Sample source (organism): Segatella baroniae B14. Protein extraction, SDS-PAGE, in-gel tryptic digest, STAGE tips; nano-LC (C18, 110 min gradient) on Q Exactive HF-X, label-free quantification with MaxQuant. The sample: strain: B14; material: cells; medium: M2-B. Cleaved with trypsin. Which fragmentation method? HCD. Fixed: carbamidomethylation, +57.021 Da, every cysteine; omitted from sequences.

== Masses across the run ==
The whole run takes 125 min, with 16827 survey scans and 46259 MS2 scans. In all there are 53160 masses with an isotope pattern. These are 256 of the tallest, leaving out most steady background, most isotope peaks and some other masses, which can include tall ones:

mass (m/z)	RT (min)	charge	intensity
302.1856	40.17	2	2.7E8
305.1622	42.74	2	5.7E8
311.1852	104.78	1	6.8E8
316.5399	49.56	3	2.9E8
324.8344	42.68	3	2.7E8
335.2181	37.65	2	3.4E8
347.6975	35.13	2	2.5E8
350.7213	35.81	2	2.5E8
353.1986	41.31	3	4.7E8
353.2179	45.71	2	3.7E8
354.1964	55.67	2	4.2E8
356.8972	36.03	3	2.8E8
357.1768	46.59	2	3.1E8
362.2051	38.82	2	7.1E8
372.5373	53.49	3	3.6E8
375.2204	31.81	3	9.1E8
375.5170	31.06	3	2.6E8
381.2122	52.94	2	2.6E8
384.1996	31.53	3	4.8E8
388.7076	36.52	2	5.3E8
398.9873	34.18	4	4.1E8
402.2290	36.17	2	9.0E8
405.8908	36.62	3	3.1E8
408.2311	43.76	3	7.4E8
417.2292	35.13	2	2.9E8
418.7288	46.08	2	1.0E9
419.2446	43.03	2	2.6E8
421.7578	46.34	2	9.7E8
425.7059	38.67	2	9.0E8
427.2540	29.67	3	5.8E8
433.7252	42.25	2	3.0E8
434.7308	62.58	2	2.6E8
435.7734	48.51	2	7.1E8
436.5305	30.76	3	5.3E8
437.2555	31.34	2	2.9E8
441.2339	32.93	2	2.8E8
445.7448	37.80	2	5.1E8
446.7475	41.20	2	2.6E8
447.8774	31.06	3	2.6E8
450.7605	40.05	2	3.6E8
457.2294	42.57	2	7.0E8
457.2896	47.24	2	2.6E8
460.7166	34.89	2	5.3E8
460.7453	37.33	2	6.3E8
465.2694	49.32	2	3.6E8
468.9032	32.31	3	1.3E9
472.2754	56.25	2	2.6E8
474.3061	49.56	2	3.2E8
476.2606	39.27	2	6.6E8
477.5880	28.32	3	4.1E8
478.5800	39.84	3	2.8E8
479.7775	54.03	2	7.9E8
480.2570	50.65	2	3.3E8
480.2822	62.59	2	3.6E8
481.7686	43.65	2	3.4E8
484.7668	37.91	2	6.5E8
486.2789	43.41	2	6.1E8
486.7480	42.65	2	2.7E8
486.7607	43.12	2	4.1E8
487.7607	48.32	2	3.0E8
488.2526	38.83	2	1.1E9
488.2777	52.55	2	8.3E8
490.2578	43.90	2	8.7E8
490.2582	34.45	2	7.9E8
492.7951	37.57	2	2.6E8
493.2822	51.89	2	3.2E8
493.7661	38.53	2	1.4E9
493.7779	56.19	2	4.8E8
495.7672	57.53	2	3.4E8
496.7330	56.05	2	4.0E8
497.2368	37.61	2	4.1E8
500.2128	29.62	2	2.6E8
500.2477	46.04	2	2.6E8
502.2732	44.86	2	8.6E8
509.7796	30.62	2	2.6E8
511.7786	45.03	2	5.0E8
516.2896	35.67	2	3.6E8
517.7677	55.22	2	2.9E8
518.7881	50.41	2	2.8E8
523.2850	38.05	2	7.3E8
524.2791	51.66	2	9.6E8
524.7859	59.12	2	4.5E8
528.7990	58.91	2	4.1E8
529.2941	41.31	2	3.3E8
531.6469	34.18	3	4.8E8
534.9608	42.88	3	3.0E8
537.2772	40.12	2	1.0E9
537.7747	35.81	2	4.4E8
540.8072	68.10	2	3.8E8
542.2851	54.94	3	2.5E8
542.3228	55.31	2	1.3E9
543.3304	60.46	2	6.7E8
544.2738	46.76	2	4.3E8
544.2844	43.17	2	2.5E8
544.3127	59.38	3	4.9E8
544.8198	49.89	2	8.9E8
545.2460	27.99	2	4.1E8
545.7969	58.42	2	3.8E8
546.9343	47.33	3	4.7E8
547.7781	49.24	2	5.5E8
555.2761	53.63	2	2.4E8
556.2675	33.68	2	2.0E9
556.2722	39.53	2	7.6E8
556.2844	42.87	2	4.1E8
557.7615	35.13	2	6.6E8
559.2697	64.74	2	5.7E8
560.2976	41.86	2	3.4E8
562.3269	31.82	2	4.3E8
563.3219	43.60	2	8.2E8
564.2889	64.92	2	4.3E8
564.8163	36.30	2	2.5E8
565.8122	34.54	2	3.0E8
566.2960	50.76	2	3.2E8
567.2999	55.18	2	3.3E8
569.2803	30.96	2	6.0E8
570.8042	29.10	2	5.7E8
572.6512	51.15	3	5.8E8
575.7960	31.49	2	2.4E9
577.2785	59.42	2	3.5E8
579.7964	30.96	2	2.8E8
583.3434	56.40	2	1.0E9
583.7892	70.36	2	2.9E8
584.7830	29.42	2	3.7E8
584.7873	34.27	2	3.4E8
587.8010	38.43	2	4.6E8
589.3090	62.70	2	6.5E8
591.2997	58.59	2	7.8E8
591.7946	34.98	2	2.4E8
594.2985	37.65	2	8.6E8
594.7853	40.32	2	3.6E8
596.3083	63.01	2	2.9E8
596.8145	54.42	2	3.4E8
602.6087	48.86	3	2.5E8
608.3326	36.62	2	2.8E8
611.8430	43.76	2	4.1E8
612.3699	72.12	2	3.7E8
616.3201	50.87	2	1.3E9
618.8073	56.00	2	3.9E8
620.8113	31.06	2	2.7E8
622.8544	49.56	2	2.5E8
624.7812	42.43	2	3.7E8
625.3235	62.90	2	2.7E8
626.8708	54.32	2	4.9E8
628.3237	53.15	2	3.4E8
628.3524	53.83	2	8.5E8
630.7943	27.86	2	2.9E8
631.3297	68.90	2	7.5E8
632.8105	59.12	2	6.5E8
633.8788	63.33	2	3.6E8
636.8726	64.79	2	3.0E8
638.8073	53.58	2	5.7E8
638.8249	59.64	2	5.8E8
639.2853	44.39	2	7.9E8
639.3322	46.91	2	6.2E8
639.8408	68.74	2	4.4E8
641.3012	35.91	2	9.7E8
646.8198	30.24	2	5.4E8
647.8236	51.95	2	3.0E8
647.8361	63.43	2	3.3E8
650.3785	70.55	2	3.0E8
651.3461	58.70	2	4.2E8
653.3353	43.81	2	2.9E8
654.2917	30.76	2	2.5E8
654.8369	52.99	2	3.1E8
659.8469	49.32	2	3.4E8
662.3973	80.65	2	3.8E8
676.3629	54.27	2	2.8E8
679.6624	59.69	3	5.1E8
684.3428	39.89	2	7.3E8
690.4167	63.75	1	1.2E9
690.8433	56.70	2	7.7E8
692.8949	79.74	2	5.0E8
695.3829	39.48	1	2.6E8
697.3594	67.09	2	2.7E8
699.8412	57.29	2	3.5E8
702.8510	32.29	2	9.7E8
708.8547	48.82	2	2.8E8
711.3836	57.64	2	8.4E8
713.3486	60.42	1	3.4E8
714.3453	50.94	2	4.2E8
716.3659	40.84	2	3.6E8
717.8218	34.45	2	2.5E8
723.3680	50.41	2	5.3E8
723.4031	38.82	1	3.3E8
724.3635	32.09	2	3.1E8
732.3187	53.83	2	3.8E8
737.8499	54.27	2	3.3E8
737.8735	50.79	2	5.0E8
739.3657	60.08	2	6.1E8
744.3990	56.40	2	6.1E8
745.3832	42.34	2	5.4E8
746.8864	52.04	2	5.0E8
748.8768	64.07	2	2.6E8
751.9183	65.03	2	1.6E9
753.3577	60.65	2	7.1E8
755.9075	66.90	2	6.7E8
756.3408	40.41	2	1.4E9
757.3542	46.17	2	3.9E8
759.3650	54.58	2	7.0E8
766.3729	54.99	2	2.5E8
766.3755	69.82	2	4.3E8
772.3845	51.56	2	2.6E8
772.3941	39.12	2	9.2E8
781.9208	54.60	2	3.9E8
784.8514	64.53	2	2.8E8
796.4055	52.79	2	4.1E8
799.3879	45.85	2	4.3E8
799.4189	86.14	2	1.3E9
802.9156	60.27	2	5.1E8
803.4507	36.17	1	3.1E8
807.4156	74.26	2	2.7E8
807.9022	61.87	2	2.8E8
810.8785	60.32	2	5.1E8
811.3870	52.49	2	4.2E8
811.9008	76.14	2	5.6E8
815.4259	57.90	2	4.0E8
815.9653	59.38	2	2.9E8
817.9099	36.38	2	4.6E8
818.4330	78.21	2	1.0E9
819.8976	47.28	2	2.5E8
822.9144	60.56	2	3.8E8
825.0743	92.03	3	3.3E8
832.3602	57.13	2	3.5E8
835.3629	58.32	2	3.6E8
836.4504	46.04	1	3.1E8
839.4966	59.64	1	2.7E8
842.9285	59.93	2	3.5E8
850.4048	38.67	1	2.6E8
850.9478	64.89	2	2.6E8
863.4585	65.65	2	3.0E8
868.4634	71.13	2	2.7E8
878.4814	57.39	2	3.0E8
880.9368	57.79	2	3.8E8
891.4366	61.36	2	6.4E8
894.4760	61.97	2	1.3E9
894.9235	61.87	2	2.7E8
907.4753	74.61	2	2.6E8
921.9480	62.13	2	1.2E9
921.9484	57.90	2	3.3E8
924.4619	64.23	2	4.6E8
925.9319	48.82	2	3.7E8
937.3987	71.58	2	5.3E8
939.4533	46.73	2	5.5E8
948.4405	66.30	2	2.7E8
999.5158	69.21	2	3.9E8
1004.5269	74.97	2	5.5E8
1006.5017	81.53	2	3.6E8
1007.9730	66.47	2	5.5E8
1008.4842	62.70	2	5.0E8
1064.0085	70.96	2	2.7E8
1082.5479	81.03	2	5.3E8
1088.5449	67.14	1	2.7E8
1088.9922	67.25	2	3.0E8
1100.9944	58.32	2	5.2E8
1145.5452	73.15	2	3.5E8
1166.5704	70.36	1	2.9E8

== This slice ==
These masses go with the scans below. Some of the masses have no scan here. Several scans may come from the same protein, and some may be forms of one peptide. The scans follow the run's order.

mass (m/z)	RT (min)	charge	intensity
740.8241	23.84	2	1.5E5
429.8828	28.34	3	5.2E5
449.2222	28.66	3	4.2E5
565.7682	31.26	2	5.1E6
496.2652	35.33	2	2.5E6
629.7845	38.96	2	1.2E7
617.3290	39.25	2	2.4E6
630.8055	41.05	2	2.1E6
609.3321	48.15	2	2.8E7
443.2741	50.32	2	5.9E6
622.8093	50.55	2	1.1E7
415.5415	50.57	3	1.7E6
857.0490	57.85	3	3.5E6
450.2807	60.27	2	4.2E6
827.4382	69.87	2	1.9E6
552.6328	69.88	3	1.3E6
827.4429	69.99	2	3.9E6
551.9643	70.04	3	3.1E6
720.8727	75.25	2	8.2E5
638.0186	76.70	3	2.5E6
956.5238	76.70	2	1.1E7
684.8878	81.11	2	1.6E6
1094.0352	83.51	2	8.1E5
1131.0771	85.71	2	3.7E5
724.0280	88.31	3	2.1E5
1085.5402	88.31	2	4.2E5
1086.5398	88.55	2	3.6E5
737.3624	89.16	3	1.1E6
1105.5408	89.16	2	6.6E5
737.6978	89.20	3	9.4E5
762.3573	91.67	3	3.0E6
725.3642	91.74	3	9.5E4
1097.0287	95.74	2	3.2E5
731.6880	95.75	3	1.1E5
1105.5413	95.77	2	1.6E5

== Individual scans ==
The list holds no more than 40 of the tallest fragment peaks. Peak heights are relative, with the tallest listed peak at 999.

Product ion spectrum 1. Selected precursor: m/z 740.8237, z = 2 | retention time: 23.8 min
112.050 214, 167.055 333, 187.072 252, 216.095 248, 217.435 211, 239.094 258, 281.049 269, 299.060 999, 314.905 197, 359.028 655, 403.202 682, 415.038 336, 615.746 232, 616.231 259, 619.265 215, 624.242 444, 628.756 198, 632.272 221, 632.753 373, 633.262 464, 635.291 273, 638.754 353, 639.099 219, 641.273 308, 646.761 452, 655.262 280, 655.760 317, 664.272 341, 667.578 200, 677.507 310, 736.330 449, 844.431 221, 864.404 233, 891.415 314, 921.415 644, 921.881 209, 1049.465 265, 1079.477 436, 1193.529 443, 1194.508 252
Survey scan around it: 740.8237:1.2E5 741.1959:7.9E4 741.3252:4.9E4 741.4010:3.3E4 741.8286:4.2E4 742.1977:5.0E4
Candidate sequences: unidentified

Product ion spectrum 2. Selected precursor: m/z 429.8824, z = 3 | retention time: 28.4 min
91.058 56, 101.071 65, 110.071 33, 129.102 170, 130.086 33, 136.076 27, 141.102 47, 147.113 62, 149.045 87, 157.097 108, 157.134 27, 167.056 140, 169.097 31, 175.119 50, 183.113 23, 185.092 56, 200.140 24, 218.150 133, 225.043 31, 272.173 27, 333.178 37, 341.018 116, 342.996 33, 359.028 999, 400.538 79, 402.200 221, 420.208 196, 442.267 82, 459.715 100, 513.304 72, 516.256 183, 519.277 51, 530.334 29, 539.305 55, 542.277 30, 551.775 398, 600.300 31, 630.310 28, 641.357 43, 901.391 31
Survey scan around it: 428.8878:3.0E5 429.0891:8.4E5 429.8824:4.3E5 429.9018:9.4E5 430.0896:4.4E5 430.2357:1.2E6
Candidate sequences:
1. SPALDSCPQRR selected as M+1	0.99
Matched peaks:
Imm-Q 101.071
a2 157.097
y1 175.119
b2 185.092
y10^3 400.538
y6^2 402.200
y7^2 459.715
y8^2 516.256
y4-17 539.305
y9^2 551.775
y10^2 600.300
y7-17 901.391

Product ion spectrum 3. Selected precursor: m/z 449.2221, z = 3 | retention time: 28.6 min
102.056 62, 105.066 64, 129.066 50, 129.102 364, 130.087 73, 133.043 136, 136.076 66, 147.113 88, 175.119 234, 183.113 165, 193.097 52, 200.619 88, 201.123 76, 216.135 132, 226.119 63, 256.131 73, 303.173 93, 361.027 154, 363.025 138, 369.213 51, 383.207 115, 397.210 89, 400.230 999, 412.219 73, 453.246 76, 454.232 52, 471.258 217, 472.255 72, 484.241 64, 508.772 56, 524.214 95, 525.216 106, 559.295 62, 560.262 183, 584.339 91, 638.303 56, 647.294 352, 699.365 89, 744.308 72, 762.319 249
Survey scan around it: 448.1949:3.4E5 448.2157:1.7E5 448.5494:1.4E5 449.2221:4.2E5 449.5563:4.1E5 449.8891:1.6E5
Candidate sequences:
1. SKSPALDSCPQR	0.99
Matched peaks:
Imm-C(cam) 133.043
y1 175.119
y3^2 200.619
b2 216.135
int PQ 226.119
int SPA 256.131
int SPAL 369.213
y3-17 383.207
int PALD 397.210
y3 400.230
b5-18 453.246
b5-17 454.232
b5 471.258
int PALDS 484.241
y4 560.262
b6 584.339
y5 647.294
b7 699.365
y6-18 744.308
y6 762.319

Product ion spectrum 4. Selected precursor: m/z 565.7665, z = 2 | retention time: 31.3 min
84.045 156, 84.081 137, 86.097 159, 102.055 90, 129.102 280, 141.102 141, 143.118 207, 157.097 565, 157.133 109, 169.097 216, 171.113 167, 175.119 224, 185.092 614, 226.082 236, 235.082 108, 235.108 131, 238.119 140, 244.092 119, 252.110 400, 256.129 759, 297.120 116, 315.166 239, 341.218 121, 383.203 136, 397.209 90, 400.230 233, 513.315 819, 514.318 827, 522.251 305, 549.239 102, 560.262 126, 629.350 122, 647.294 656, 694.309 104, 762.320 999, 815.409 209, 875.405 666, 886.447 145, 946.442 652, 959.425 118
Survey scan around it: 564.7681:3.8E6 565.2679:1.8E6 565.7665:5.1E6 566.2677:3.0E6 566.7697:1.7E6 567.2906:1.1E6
Against scan 3, this peptide measures about 215.13 Da lighter. Recurring here: scan 3's y1, y3, y4, y5 and y6. Moved by the same mass: that scan's b5 to 256.129 (b3 here).
Candidate sequences:
1. SPALDSCPQR	0.99
Matched peaks:
Imm-Q-17 84.045
Imm-L/I 86.097
int PA-28 141.102
a2 157.097
int PA 169.097
y1 175.119
b2 185.092
b3-18 238.119
b3 256.129
y3-17 383.203
int PALD 397.209
y3 400.230
y9^2 522.251
y4 560.262
y5 647.294
y6 762.320
y7 875.405
y8 946.442

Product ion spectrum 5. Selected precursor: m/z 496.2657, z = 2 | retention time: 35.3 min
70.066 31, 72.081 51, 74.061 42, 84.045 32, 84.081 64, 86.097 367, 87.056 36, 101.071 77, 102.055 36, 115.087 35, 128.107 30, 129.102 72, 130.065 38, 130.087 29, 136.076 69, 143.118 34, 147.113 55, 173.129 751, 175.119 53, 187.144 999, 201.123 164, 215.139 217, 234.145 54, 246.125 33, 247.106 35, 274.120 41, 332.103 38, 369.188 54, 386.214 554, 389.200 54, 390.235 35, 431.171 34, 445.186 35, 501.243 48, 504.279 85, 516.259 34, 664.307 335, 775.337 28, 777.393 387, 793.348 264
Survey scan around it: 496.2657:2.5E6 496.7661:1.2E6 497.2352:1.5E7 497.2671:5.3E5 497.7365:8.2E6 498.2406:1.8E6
Candidate sequences:
1. TIICNGVSK	0.99
Matched peaks:
Imm-V 72.081
a1 74.061
Imm-K-17 84.081
Imm-L/I 86.097
Imm-N 87.056
y1-18 129.102
y1-17 130.087
y1 147.113
a2 187.144
b2 215.139
y2 234.145
int IC 274.120
int CNG 332.103
y7^2 389.200
y4 390.235
int CNGV 431.171
int ICNG 445.186
y5 504.279
y6 664.307
y7 777.393

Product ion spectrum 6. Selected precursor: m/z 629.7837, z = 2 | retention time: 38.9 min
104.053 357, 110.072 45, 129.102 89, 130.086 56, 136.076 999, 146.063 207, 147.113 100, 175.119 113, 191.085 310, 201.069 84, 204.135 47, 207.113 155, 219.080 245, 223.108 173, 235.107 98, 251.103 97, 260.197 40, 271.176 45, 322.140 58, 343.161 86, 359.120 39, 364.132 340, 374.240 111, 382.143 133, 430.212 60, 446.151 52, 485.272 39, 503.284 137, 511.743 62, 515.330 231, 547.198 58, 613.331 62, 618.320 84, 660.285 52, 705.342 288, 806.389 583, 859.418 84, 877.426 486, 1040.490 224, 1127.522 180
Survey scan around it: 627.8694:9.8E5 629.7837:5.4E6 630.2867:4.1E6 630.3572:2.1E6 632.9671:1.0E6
Candidate sequences:
1. MSYATSDENIK	0.99
Matched peaks:
Imm-M 104.053
y1-18 129.102
y1-17 130.086
Imm-Y 136.076
y1 147.113
a2 191.085
b2-18 201.069
int YA-28 207.113
b2 219.080
int SY-28 223.108
int YA 235.107
int SY 251.103
y2 260.197
int SYA 322.140
int DEN 359.120
b3-18 364.132
y3 374.240
b3 382.143
y8-18^2 430.212
int SDEN 446.151
y4-18 485.272
y4 503.284
y9-18^2 511.743
y6 705.342
y7 806.389
y8-18 859.418
y8 877.426
y9 1040.490
y10 1127.522

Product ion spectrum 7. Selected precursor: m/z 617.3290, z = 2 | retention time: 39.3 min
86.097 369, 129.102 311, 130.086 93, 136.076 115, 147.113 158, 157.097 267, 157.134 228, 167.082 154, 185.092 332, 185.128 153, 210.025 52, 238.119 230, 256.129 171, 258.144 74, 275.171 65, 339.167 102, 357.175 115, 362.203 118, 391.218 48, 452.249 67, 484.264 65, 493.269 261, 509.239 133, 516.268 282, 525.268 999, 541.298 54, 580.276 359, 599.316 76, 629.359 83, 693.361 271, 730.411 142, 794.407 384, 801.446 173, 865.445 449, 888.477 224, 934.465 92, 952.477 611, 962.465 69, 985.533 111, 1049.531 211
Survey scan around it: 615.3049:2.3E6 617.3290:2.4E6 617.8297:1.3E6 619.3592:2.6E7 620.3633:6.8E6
Candidate sequences:
1. LAPSATLAM(+15.99)SQK	0.99
Matched peaks:
Imm-L/I 86.097
y1-18 129.102
y1-17 130.086
y1 147.113
int PS-28 157.097
a2 157.134
int PS-18 167.082
int PS 185.092
b2 185.128
int APS-18 238.119
int APS 256.129
y2-17 258.144
y2 275.171
int PSAT 357.175
y3 362.203
y10-64^2 493.269
y4 509.239
y10-18^2 516.268
y10^2 525.268
b6 541.298
y5 580.276
y6-64 629.359
y6 693.361
y7-64 730.411
y7 794.407
y8-64 801.446
y8 865.445
y9-64 888.477
y9-18 934.465
y9 952.477
y10-64 985.533
y10 1049.531

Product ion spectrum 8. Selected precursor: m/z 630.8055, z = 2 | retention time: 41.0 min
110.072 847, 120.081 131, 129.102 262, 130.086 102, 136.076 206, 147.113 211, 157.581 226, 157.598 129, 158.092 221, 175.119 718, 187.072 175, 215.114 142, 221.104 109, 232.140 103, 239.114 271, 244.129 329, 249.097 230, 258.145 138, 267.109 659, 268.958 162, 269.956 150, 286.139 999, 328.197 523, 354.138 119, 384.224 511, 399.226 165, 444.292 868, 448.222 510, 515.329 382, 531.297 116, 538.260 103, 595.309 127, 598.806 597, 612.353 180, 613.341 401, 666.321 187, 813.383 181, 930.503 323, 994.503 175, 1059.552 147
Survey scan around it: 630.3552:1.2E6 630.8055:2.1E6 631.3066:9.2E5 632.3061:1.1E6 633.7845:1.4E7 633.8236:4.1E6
Candidate sequences:
1. HESIAQFPGM(+15.99)K	0.98
Matched peaks:
Imm-H 110.072
Imm-F 120.081
y1-18 129.102
y1-17 130.086
y1 147.113
a2 239.114
b2-18 249.097
b2 267.109
b3 354.138
y4-64 384.224
y4 448.222
b5 538.260
precursor-64^2 598.806
b6 666.321
b7 813.383
y9-64 930.503
y9 994.503
y10-64 1059.552

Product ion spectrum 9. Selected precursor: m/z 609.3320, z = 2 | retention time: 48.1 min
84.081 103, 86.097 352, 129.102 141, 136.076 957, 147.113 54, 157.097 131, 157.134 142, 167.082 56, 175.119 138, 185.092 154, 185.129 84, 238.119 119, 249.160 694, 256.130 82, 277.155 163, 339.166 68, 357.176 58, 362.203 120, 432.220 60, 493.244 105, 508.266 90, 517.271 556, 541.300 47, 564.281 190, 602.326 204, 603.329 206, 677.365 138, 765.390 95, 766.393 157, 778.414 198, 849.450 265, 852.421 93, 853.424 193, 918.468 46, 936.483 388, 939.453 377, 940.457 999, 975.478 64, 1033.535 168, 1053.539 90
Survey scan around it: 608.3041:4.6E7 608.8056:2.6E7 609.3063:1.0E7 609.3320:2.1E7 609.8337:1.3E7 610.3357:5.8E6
Against scan 7, this peptide measures about 15.99 Da lighter. Shared peaks include scan 7's b2, b6, y1 and y3. Moved by the same mass: scan 7's y4 to 493.244, y5 to 564.281, y6 to 677.365, y7 to 778.414, y8 to 849.450.
Candidate sequences:
1. LAPSATLAMSQK	0.99
Matched peaks:
Imm-K-17 84.081
Imm-L/I 86.097
y1-18 129.102
y1 147.113
a2 157.134
b2 185.129
int APS-18 238.119
int APS 256.130
int PSAT 357.176
y3 362.203
y4 493.244
y10-18^2 508.266
y10^2 517.271
b6 541.300
y5 564.281
y6 677.365
y7 778.414
y8 849.450
y9-18 918.468
y9 936.483
y10 1033.535
b11-18 1053.539
Probable second peptide in the scan: YLSSYGIQER/2 at m/z 608.30, with y1 175.119, b2 277.155, y3 432.220, y5 602.326, y6 765.390, y7 852.421, y8 939.453

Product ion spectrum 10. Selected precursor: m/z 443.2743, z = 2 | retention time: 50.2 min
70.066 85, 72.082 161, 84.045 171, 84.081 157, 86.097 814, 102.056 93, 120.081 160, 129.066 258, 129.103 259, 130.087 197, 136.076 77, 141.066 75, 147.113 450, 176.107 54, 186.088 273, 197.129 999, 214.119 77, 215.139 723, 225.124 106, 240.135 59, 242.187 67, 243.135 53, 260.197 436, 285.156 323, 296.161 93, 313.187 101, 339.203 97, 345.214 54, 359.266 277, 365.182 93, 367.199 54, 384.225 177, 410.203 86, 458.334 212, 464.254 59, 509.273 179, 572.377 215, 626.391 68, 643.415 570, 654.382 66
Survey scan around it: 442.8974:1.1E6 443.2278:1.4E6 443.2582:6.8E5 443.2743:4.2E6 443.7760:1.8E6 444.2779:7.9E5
Candidate sequences:
1. EIANVVLK	0.99
Matched peaks:
Imm-V 72.082
Imm-E-18 84.045
Imm-K-17 84.081
Imm-L/I 86.097
a1 102.056
y1-18 129.103
y1-17 130.087
y1 147.113
int AN 186.088
int NV 214.119
a2 215.139
b2-18 225.124
y2-18 242.187
b2 243.135
y2 260.197
int ANV 285.156
b3-18 296.161
int NVV 313.187
y3 359.266
int ANVV 384.225
b4-18 410.203
y4 458.334
b5-18 509.273
y5 572.377
y6-17 626.391
y6 643.415

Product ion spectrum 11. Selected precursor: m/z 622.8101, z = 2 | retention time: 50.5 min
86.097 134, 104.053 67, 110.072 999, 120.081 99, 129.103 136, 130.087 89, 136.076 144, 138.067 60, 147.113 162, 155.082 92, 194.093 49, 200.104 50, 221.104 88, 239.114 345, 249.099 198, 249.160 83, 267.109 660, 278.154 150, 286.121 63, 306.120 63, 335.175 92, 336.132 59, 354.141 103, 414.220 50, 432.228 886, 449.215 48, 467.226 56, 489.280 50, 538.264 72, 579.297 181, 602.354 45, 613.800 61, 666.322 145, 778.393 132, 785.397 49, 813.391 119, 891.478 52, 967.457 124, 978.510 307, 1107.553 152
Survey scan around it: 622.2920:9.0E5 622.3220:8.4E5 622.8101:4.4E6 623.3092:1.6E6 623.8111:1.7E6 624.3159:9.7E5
Compared with scan 8, the neutral mass is about 15.99 Da lighter. Shared peaks include scan 8's b2, b3, b5, b6, b7 and y1. Moved by the same mass: scan 8's y4 to 432.228, y9 to 978.510.
Candidate sequences:
1. HESIAQFPGMK	0.99
Matched peaks:
Imm-L/I 86.097
Imm-M 104.053
Imm-H 110.072
Imm-F 120.081
y1-18 129.103
y1-17 130.087
y1 147.113
int PG 155.082
int AQ 200.104
a2 239.114
b2-18 249.099
b2 267.109
y2 278.154
int PGM 286.121
y3 335.175
b3-18 336.132
b3 354.141
y4-18 414.220
y4 432.228
b4-18 449.215
b4 467.226
b5 538.264
y5 579.297
precursor-18^2 613.800
b6 666.322
y7 778.393
a7 785.397
b7 813.391
y8 891.478
b9 967.457
y9 978.510
y10 1107.553

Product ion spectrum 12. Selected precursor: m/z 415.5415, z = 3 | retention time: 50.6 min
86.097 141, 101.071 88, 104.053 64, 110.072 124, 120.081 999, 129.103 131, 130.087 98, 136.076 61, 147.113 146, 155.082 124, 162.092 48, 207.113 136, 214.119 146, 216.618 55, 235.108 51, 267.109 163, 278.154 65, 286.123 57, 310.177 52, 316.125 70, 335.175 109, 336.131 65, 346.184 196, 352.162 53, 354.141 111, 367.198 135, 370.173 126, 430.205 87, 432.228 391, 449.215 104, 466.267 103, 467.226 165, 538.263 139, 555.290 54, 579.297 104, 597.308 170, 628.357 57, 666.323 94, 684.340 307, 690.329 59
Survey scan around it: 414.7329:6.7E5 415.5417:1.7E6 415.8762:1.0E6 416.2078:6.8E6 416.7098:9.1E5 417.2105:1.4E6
Same neutral mass as scan 11, in a different charge state and at about the same time. The peaks in common include that scan's b4, b5, b6, y1, y2, y3, y4 and y5.
Candidate sequences:
1. HESIAQFPGMK	0.99
Matched peaks:
Imm-L/I 86.097
Imm-Q 101.071
Imm-M 104.053
Imm-H 110.072
Imm-F 120.081
y1-18 129.103
y1-17 130.087
y1 147.113
int PG 155.082
y4^2 216.618
b2 267.109
y2 278.154
int PGM 286.123
y3 335.175
b3-18 336.131
b3 354.141
y4 432.228
b4-18 449.215
b4 467.226
b5 538.263
y5 579.297
b6 666.323
y6-17 690.329
Probable second peptide in the scan: FSMVGYK/2 at m/z 416.21, with b2 235.108, y2 310.177, y3 367.198, y4 466.267, y5 597.308, y6 684.340

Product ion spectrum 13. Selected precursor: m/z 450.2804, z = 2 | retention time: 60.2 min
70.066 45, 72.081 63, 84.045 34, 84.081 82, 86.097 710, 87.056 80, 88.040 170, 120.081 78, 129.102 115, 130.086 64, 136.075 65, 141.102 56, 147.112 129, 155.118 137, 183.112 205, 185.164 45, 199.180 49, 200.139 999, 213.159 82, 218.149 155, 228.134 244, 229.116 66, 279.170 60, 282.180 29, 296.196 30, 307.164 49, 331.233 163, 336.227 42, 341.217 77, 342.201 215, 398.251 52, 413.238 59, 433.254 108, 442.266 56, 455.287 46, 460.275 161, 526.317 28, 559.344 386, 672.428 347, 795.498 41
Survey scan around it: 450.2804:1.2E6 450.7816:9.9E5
Candidate sequences:
1. NLIVELAK	0.99
Matched peaks:
Imm-V 72.081
Imm-E-18 84.045
Imm-K-17 84.081
Imm-L/I 86.097
a1 87.056
y1-18 129.102
y1-17 130.086
y1 147.112
int IV-28 185.164
a2 200.139
int IV 213.159
y2 218.149
b2 228.134
int VE 229.116
y3 331.233
b3 341.217
int IVE 342.201
int VELA 413.238
y4-18 442.266
int LIVE 455.287
y4 460.275
y5 559.344
y6 672.428

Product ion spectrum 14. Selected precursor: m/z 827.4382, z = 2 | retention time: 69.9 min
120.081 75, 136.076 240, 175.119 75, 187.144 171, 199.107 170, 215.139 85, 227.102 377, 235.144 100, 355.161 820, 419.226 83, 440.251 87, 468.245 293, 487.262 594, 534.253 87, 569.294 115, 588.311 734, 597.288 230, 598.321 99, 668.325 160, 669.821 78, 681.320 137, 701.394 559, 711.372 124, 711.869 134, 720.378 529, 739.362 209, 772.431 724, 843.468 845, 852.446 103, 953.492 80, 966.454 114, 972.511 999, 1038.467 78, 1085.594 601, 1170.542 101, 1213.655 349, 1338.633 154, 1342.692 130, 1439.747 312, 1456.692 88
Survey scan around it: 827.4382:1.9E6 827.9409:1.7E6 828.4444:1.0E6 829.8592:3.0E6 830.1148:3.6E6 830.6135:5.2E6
Candidate sequences:
1. ITPEQLEAAITPNTR	0.90
Matched peaks:
y1 175.119
a2 187.144
int TP 199.107
b2 215.139
int PE 227.102
int PEQ 355.161
int PEQL 468.245
y4 487.262
b5 569.294
y5 588.311
int PEQLE 597.288
y11-18^2 598.321
int PEQLEA 668.325
y6 701.394
y13-18^2 711.372
y13-17^2 711.869
y13^2 720.378
y7 772.431
y8 843.468
b9 953.492
y9 972.511
y10 1085.594
y11 1213.655
y12 1342.692
y13 1439.747

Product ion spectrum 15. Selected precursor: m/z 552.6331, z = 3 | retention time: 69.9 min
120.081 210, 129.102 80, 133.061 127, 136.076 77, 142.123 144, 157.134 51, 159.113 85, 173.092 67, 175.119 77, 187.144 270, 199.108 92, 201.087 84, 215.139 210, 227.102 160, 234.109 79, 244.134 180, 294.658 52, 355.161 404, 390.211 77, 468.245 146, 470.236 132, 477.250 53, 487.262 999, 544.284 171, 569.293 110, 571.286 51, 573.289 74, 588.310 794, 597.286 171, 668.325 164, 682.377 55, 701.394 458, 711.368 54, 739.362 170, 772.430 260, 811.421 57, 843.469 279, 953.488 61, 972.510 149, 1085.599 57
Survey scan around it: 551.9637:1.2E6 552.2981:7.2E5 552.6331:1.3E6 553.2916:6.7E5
Candidate sequences:
1. ITPEQLEAAITPNTR selected as M+2	0.99
Matched peaks:
int EA-28 173.092
y1 175.119
a2 187.144
int TP 199.108
int EA 201.087
b2 215.139
int PE 227.102
y4^2 244.134
y5^2 294.658
int PEQ 355.161
y3 390.211
int PEQL 468.245
y4-17 470.236
y4 487.262
b5 569.293
y5-17 571.286
y5 588.310
int PEQLE 597.286
int PEQLEA 668.325
b6 682.377
y6 701.394
y13-18^2 711.368
y7 772.430
b7 811.421
y8 843.469
b9 953.488
y9 972.510
y10 1085.599

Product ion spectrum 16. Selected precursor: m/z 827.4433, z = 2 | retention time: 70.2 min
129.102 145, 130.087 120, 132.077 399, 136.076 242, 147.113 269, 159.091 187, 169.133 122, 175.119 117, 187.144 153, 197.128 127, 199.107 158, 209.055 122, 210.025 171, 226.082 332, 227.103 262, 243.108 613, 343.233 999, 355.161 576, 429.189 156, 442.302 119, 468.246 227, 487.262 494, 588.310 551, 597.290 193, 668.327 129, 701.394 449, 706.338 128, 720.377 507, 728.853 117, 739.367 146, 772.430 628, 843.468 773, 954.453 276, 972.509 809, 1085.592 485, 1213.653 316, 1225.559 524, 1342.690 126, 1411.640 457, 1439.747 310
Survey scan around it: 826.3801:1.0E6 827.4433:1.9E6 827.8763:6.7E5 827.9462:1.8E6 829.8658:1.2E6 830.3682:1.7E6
The same precursor as scan 14 and at about the same time. Shared peaks include that scan's y7, y8, y9, y10, y11, y12, y13 and y13^2.
Candidate sequences:
1. ITPEQLEAAITPNTR	0.99
Matched peaks:
y1 175.119
a2 187.144
b2-18 197.128
int TP 199.107
int PE 227.103
int PEQ 355.161
int PEQL 468.246
y4 487.262
y5 588.310
int PEQLE 597.290
int PEQLEA 668.327
y6 701.394
y13^2 720.377
y7 772.430
y8 843.468
y9 972.509
y10 1085.592
y11 1213.653
y12 1342.690
y13 1439.747

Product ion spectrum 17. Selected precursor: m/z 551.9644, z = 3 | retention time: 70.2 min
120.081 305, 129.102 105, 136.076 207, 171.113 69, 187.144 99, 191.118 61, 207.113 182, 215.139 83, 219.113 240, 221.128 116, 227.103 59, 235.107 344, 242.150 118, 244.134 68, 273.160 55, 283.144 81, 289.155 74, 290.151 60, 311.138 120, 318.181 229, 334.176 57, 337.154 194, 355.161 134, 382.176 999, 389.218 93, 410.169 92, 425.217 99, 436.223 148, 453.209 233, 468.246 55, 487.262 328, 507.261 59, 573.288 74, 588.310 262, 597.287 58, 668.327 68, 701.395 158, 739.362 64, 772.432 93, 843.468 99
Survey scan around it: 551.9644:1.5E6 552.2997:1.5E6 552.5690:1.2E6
The same neutral mass as scan 16, in a different charge state and at about the same time. Recurring here: scan 16's y4, y5, y6, y7 and y8.
Candidate sequences:
1. ITPEQLEAAITPNTR	0.90
Matched peaks:
a2 187.144
b2 215.139
y4^2 244.134
y4 487.262
y5 588.310
y6 701.395
y7 772.432
y8 843.468

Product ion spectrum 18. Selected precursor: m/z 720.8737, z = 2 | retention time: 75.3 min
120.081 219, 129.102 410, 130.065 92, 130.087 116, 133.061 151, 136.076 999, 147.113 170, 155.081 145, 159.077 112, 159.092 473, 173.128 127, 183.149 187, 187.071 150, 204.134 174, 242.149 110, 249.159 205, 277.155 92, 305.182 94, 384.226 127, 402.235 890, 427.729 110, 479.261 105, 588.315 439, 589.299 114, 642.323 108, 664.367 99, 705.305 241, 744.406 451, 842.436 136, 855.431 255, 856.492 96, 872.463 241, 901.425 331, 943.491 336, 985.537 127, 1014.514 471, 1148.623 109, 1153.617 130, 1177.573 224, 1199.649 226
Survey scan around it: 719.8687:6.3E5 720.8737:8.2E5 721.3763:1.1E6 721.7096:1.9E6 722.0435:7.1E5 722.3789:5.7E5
Candidate sequences:
1. ATDPITSLYGAFGK	0.99
Matched peaks:
Imm-F 120.081
y1-18 129.102
y1-17 130.087
Imm-Y 136.076
y1 147.113
b2-18 155.081
y2 204.134
y5 479.261
y6 642.323
y8 842.436
y9 943.491
y11 1153.617

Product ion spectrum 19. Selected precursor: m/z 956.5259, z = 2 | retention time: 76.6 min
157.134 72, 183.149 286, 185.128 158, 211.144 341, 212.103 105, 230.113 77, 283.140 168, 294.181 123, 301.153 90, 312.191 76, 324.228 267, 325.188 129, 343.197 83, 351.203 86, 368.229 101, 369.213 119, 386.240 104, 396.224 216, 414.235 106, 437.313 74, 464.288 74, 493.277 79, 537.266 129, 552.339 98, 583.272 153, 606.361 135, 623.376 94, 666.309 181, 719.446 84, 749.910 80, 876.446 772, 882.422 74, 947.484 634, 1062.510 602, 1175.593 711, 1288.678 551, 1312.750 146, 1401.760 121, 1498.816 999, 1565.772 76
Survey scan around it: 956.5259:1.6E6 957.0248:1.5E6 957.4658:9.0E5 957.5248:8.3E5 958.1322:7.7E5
Candidate sequences:
1. LAAGTPIIIDAPIEQDFK	0.99
Matched peaks:
a2 157.134
int PI-28 183.149
b2 185.128
int PI 211.144
int AGT-18 212.103
int AGT 230.113
y2 294.181
int TPI 312.191
int PII 324.228
int GTPI 369.213
a5 386.240
b5-18 396.224
b5 414.235
int PIII 437.313
b6-18 493.277
y4 537.266
int PIIID 552.339
int PIEQD 583.272
b7-18 606.361
int PIIIDA 623.376
y5 666.309
b8-18 719.446
y13^2 749.910
y7 876.446
y8 947.484
y9 1062.510
y10 1175.593
y11 1288.678
y12 1401.760
y13 1498.816

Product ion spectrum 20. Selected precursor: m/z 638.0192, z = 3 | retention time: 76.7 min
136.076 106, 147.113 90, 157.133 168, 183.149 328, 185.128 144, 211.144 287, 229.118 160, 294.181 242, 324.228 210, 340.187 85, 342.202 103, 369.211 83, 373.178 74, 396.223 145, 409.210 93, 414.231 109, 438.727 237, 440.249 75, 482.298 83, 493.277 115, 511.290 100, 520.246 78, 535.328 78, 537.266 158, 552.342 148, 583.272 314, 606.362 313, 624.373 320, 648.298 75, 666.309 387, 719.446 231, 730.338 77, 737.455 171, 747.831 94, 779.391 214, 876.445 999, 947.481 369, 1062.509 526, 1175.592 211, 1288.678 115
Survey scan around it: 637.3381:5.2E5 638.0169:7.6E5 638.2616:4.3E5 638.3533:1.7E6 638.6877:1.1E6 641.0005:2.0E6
Same neutral mass as scan 19, at another charge and at about the same time. Shared peaks include that scan's y2, y4, y5, y7, y8, y9, y10 and y11.
Candidate sequences:
1. LAAGTPIIIDAPIEQDFK	0.99
Matched peaks:
y1 147.113
a2 157.133
int PI-28 183.149
b2 185.128
int PI 211.144
int ID 229.118
y2 294.181
int PII 324.228
int PIE 340.187
int IID 342.202
int GTPI 369.211
b5-18 396.223
y3 409.210
b5 414.231
y7^2 438.727
b6-18 493.277
b6 511.290
y4 537.266
int PIIID 552.342
int PIEQD 583.272
b7-18 606.362
b7 624.373
y5-18 648.298
y5 666.309
b8-18 719.446
int PIEQDF 730.338
b8 737.455
y6 779.391
y7 876.445
y8 947.481
y9 1062.509
y10 1175.592
y11 1288.678

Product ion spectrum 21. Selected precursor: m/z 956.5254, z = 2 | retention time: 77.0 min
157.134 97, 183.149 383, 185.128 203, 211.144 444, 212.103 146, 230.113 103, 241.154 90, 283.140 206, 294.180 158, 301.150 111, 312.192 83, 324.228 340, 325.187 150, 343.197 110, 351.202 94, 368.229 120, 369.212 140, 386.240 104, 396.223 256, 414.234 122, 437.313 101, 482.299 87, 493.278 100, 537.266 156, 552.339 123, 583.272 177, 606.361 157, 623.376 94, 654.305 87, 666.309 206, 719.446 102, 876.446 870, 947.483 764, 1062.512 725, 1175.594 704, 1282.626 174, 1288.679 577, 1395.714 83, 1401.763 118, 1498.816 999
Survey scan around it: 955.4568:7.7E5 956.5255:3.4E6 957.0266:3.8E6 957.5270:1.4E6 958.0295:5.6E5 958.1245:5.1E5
Same neutral mass as scan 20, in a different charge state and at about the same time. Shared peaks include scan 20's y2, y4, y5, y7, y8, y9, y10 and y11.
Candidate sequences:
1. LAAGTPIIIDAPIEQDFK	0.99
Matched peaks:
a2 157.134
int PI-28 183.149
b2 185.128
int PI 211.144
int AGT-18 212.103
int AGT 230.113
y2 294.180
int AAGT 301.150
int TPI 312.192
int PII 324.228
int GTPI 369.212
a5 386.240
b5-18 396.223
b5 414.234
int PIII 437.313
b6-18 493.278
y4 537.266
int PIIID 552.339
int PIEQD 583.272
b7-18 606.361
int PIIIDA 623.376
y5 666.309
b8-18 719.446
y7 876.446
y8 947.483
y9 1062.512
y10 1175.594
y11 1288.679
y12 1401.763
y13 1498.816

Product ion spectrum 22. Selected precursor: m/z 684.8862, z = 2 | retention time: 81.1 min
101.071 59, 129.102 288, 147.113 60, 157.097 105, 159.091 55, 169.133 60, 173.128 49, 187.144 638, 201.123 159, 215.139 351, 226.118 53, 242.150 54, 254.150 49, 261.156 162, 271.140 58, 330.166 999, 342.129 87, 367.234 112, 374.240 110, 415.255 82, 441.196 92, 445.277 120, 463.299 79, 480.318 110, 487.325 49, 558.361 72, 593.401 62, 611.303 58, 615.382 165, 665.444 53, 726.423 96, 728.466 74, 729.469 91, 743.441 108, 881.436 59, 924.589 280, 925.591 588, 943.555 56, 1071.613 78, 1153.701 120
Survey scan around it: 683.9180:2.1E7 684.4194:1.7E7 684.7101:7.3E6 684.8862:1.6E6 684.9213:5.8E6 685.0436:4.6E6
Candidate sequences:
1. LGWVAGPEWIIK	0.45
Matched peaks:
y1-18 129.102
y1 147.113
Imm-W 159.091
Probable second peptide in the scan: TLDIPVGLILANK/2 at m/z 683.92, with b2 215.139, y2 261.156, b3 330.166, y4 445.277, y5 558.361, y7 728.466, y9 924.589

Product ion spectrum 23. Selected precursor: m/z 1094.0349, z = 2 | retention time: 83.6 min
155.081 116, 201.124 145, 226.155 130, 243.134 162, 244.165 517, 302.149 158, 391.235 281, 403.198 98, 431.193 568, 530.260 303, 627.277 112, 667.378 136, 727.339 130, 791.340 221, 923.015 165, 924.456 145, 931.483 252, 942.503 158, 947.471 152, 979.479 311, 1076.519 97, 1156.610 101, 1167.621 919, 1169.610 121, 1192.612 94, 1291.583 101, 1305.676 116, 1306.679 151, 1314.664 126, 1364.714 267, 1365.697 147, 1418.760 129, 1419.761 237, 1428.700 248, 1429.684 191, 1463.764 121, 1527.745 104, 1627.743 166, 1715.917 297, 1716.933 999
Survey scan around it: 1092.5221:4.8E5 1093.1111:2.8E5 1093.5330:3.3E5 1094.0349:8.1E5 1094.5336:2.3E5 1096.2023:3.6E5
Candidate sequences:
1. DIPGFEVNM(+15.99)PQGAFYLFPK selected as M+1	0.99
Matched peaks:
a2 201.124
y2-18 226.155
y2 244.165
int PGF 302.149
y3 391.235
int PGFE 431.193
b5 530.260
y5 667.378
y8 942.503
y17^2 979.479
y10 1167.621
y11 1314.664
y12 1428.700
y13-64 1463.764
y13 1527.745

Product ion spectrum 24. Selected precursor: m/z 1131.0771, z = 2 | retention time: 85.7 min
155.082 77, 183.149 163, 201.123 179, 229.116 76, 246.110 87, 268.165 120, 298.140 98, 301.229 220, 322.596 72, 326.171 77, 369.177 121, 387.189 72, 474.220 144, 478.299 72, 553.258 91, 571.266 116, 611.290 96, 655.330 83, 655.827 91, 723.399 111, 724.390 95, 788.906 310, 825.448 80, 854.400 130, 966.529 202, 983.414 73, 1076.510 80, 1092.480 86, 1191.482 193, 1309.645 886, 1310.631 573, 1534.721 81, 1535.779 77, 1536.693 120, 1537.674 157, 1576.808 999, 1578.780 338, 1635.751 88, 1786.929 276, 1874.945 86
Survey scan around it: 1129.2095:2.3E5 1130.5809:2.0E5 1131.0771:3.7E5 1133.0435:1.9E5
Candidate sequences:
1. DISASPLPGLPMDATASLFSAAK selected as M+1	0.90
Matched peaks:
int PG 155.082
a2 201.123
b2 229.116
int SAS 246.110
int LPG 268.165
b3-18 298.140
b4-18 369.177
b4 387.189
b5 474.220
int PLPGL 478.299
b6-18 553.258
b6 571.266
int PGLPMD 611.290
y13^2 655.330
y13^2+i 655.827
y7 723.399
y16^2 788.906
y10 966.529
y13 1309.645
y16 1576.808
y18 1786.929

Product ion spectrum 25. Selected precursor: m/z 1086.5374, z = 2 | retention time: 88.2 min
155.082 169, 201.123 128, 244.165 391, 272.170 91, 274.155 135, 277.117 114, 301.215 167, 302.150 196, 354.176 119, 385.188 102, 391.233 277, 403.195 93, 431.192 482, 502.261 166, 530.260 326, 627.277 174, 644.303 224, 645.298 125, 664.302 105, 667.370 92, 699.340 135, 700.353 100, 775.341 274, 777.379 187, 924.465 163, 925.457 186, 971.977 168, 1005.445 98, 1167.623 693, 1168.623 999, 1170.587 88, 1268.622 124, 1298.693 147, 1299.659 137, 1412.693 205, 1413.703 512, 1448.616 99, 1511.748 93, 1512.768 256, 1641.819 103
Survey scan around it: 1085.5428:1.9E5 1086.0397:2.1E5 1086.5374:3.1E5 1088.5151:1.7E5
Candidate sequences:
1. DIPGFEVN(+0.98)MPQGAFYLFPK selected as M+1	0.55
2. DIPGFEVNMPQGAFYLFPK selected as M+2	0.30
Matched peaks for the first candidate:
a2 201.123
y2 244.165
int PGF 302.150
int PQGA 354.176
y3 391.233
int PGFE 431.192
b5 530.260
y5 667.370
y17^2 971.977
y10 1167.623
y10+i 1168.623
y12 1413.703
y13 1512.768
y14 1641.819

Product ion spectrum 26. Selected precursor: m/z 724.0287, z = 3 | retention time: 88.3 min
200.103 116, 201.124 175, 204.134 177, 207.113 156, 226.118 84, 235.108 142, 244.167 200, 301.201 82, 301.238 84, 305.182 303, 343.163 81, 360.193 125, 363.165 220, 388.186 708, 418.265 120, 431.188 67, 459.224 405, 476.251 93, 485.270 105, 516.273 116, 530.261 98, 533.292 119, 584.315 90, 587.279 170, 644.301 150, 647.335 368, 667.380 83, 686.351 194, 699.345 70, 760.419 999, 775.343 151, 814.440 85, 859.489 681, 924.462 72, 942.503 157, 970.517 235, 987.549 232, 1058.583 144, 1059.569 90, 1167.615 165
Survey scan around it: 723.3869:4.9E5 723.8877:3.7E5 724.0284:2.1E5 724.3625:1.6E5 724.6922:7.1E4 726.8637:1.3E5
Candidate sequences:
1. DIPGFEVNMPQGAFYLFPK	0.90
Matched peaks:
a2 201.124
y2 244.167
b5 530.261
y10^2 584.315
y5 667.380
y6 814.440
y8 942.503
y10 1167.615

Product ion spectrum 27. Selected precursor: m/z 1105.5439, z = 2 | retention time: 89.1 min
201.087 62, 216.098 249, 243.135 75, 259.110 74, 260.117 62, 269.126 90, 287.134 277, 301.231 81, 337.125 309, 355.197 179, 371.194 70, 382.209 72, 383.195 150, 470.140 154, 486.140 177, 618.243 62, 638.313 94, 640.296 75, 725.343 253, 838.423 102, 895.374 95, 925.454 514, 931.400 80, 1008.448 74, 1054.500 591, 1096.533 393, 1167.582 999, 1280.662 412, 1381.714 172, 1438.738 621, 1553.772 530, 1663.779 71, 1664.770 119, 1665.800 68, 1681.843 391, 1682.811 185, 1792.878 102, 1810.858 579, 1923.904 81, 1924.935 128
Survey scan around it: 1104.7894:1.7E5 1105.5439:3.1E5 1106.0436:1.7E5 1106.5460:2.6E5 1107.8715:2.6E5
Candidate sequences:
1. QSAIEQDGTILESLSNAMFR	0.99
Matched peaks:
b2 216.098
int IE 243.135
b3-18 269.126
b3 287.134
int IEQ 371.194
b4-18 382.209
b4-17 383.195
y5 638.313
b6-17 640.296
y6 725.343
y7 838.423
y8 925.454
y9 1054.500
precursor-18^2 1096.533
y10 1167.582
y11 1280.662
y12 1381.714
y13 1438.738
y14 1553.772
y15 1681.843
y16-18 1792.878
y16 1810.858

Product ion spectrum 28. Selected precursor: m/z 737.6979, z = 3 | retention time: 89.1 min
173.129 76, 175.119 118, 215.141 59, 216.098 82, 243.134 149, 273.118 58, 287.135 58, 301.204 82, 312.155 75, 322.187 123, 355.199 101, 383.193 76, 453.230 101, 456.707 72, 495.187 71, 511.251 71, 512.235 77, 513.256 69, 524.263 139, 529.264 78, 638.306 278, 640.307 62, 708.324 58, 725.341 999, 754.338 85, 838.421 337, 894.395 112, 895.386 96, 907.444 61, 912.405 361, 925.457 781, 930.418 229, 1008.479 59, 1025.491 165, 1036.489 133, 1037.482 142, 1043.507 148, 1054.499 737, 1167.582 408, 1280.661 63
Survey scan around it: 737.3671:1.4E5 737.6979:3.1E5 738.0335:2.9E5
Candidate sequences:
1. QSAIEQDGTILESLSNAMFR selected as M+1	0.99
Matched peaks:
y1 175.119
int TI 215.141
b2 216.098
int IE 243.134
int SNA 273.118
b3 287.135
y2 322.187
b4-17 383.193
y3 453.230
b5-18 511.251
b5-17 512.235
y4 524.263
b5 529.264
y5 638.306
y6-17 708.324
y6 725.341
b7-18 754.338
y7 838.421
y8-18 907.444
b9-18 912.405
y8 925.457
b9 930.418
b10-18 1025.491
y9-18 1036.489
y9-17 1037.482
b10 1043.507
y9 1054.499
y10 1167.582
y11 1280.661

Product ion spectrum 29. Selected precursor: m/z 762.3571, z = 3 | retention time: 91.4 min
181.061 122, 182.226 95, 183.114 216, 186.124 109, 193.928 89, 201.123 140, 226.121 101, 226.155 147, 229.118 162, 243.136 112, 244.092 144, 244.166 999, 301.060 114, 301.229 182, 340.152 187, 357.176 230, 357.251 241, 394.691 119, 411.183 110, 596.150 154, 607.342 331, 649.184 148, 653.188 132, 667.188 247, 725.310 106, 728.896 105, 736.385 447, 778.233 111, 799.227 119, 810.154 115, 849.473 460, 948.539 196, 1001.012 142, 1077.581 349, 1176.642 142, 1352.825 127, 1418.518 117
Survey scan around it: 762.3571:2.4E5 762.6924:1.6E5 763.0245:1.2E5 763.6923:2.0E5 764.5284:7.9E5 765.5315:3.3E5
Candidate sequences: not identified

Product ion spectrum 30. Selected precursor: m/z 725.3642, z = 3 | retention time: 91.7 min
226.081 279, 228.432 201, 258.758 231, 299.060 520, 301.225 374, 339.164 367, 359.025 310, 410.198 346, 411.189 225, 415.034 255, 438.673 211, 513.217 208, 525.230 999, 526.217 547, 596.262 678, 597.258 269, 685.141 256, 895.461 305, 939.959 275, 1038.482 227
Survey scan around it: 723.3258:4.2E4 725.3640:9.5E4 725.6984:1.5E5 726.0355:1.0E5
Candidate sequences: unidentified

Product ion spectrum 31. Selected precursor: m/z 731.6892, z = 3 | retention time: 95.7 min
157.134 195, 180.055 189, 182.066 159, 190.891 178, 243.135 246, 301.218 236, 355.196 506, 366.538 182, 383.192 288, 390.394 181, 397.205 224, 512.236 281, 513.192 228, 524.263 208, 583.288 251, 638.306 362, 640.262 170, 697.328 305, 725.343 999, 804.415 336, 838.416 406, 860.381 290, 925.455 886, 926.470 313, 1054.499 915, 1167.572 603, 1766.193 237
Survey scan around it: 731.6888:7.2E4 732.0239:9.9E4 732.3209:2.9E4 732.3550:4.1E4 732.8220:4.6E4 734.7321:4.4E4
Against scan 27, the neutral mass is about 17.03 Da lighter. Shared peaks include that scan's y5, y6, y7, y8, y9 and y10.
Candidate sequences:
1. (-17.03)-QSAIEQDGTILESLSNAMFR	0.90
Matched peaks:
int IE 243.135
a4 355.196
b4 383.192
b5 512.236
y4 524.263
y5 638.306
y6 725.343
y7 838.416
y8 925.455
y9 1054.499
y10 1167.572

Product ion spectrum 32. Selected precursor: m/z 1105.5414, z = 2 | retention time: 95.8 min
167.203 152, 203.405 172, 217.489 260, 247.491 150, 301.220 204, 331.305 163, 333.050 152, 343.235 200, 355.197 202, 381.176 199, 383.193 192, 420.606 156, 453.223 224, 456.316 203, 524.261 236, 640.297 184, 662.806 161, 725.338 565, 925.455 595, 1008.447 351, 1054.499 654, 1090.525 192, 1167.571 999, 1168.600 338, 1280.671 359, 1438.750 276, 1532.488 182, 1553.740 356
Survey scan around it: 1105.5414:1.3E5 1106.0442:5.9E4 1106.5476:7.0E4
Same precursor as scan 27, but 7 min later. The peaks in common include that scan's y6, y8, y9, y10, y11, y13 and y14.
Candidate sequences:
1. QSAIEQDGTILESLSNAMFR	0.90
Matched peaks:
b4-17 383.193
y3 453.223
y4 524.261
b6-17 640.297
y6 725.338
y8 925.455
y9 1054.499
y10 1167.571
y11 1280.671
y13 1438.750
y14 1553.740

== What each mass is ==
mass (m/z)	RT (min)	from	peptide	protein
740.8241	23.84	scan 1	unknown	-
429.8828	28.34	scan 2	SPALDSCPQRR selected as M+1	rpsL
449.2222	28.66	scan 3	SKSPALDSCPQR	rpsL
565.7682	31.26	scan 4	SPALDSCPQR	rpsL
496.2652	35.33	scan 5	TIICNGVSK	Aminotransferase (D8E011)
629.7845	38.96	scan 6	MSYATSDENIK	Aminotransferase (D8E011)
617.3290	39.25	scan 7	LAPSATLAM(+15.99)SQK	Aminotransferase (D8E011)
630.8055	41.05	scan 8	HESIAQFPGM(+15.99)K	Aminotransferase (D8E011)
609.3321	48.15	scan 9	LAPSATLAMSQK	Aminotransferase (D8E011)
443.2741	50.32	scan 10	EIANVVLK	Aminotransferase (D8E011)
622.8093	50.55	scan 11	HESIAQFPGMK	Aminotransferase (D8E011)
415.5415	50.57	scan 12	HESIAQFPGMK	Aminotransferase (D8E011)
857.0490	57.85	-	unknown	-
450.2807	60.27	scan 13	NLIVELAK	Aminotransferase (D8E011)
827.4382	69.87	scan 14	ITPEQLEAAITPNTR	Aminotransferase (D8E011)
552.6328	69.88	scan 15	ITPEQLEAAITPNTR selected as M+2	Aminotransferase (D8E011)
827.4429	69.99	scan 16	ITPEQLEAAITPNTR	Aminotransferase (D8E011)
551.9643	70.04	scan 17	ITPEQLEAAITPNTR	Aminotransferase (D8E011)
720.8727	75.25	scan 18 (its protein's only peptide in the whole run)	ATDPITSLYGAFGK	Putative PE (D8DZF6) (rests on one peptide)
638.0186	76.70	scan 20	LAAGTPIIIDAPIEQDFK	Aminotransferase (D8E011)
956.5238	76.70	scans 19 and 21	LAAGTPIIIDAPIEQDFK	Aminotransferase (D8E011)
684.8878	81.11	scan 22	LGWVAGPEWIIK (only a guess)	Aminotransferase (D8E011), if the peptide is right
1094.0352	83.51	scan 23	DIPGFEVNM(+15.99)PQGAFYLFPK selected as M+1	Aminotransferase (D8E011)
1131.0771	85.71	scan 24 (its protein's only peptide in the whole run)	DISASPLPGLPMDATASLFSAAK selected as M+1	Putative PE (D8DZF6) (rests on one peptide)
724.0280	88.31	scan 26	DIPGFEVNMPQGAFYLFPK	Aminotransferase (D8E011)
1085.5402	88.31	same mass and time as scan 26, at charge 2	DIPGFEVNMPQGAFYLFPK	Aminotransferase (D8E011)
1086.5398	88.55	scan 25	DIPGFEVN(+0.98)MPQGAFYLFPK selected as M+1 (uncertain)	Aminotransferase (D8E011)
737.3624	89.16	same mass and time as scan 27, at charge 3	QSAIEQDGTILESLSNAMFR	infA
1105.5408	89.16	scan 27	QSAIEQDGTILESLSNAMFR	infA
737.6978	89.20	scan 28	QSAIEQDGTILESLSNAMFR selected as M+1	infA
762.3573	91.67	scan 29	unknown	-
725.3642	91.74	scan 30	unknown	-
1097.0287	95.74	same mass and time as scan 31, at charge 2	(-17.03)-QSAIEQDGTILESLSNAMFR	infA
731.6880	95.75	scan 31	(-17.03)-QSAIEQDGTILESLSNAMFR	infA
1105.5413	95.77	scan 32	QSAIEQDGTILESLSNAMFR	infA

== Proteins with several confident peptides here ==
- Scans 2, 3 and 4: 3 peptides of Small ribosomal subunit protein uS12 (rpsL, D8E065, Segatella baroniae). These scans cover residues 19-31 of its 126 residues.
- Scans 5, 6, 7, 8, 9, 10, 11, 12, 13, 14, 15, 16, 17, 19, 20, 21, 23, 25 and 26: 9 peptides of Aminotransferase (PBR_1101, D8E011, Segatella baroniae). These scans cover residues 11-22, 134-166, 188-195, 216-226, 229-237, 301-327 and 373-383 of its 397 residues. Scan 22 may belong here too.
- Scans 18 and 24: 2 peptides of Putative PE (PBR_2516, D8DZF6, Segatella baroniae). These scans cover residues 34-47 and 169-191 of its 281 residues.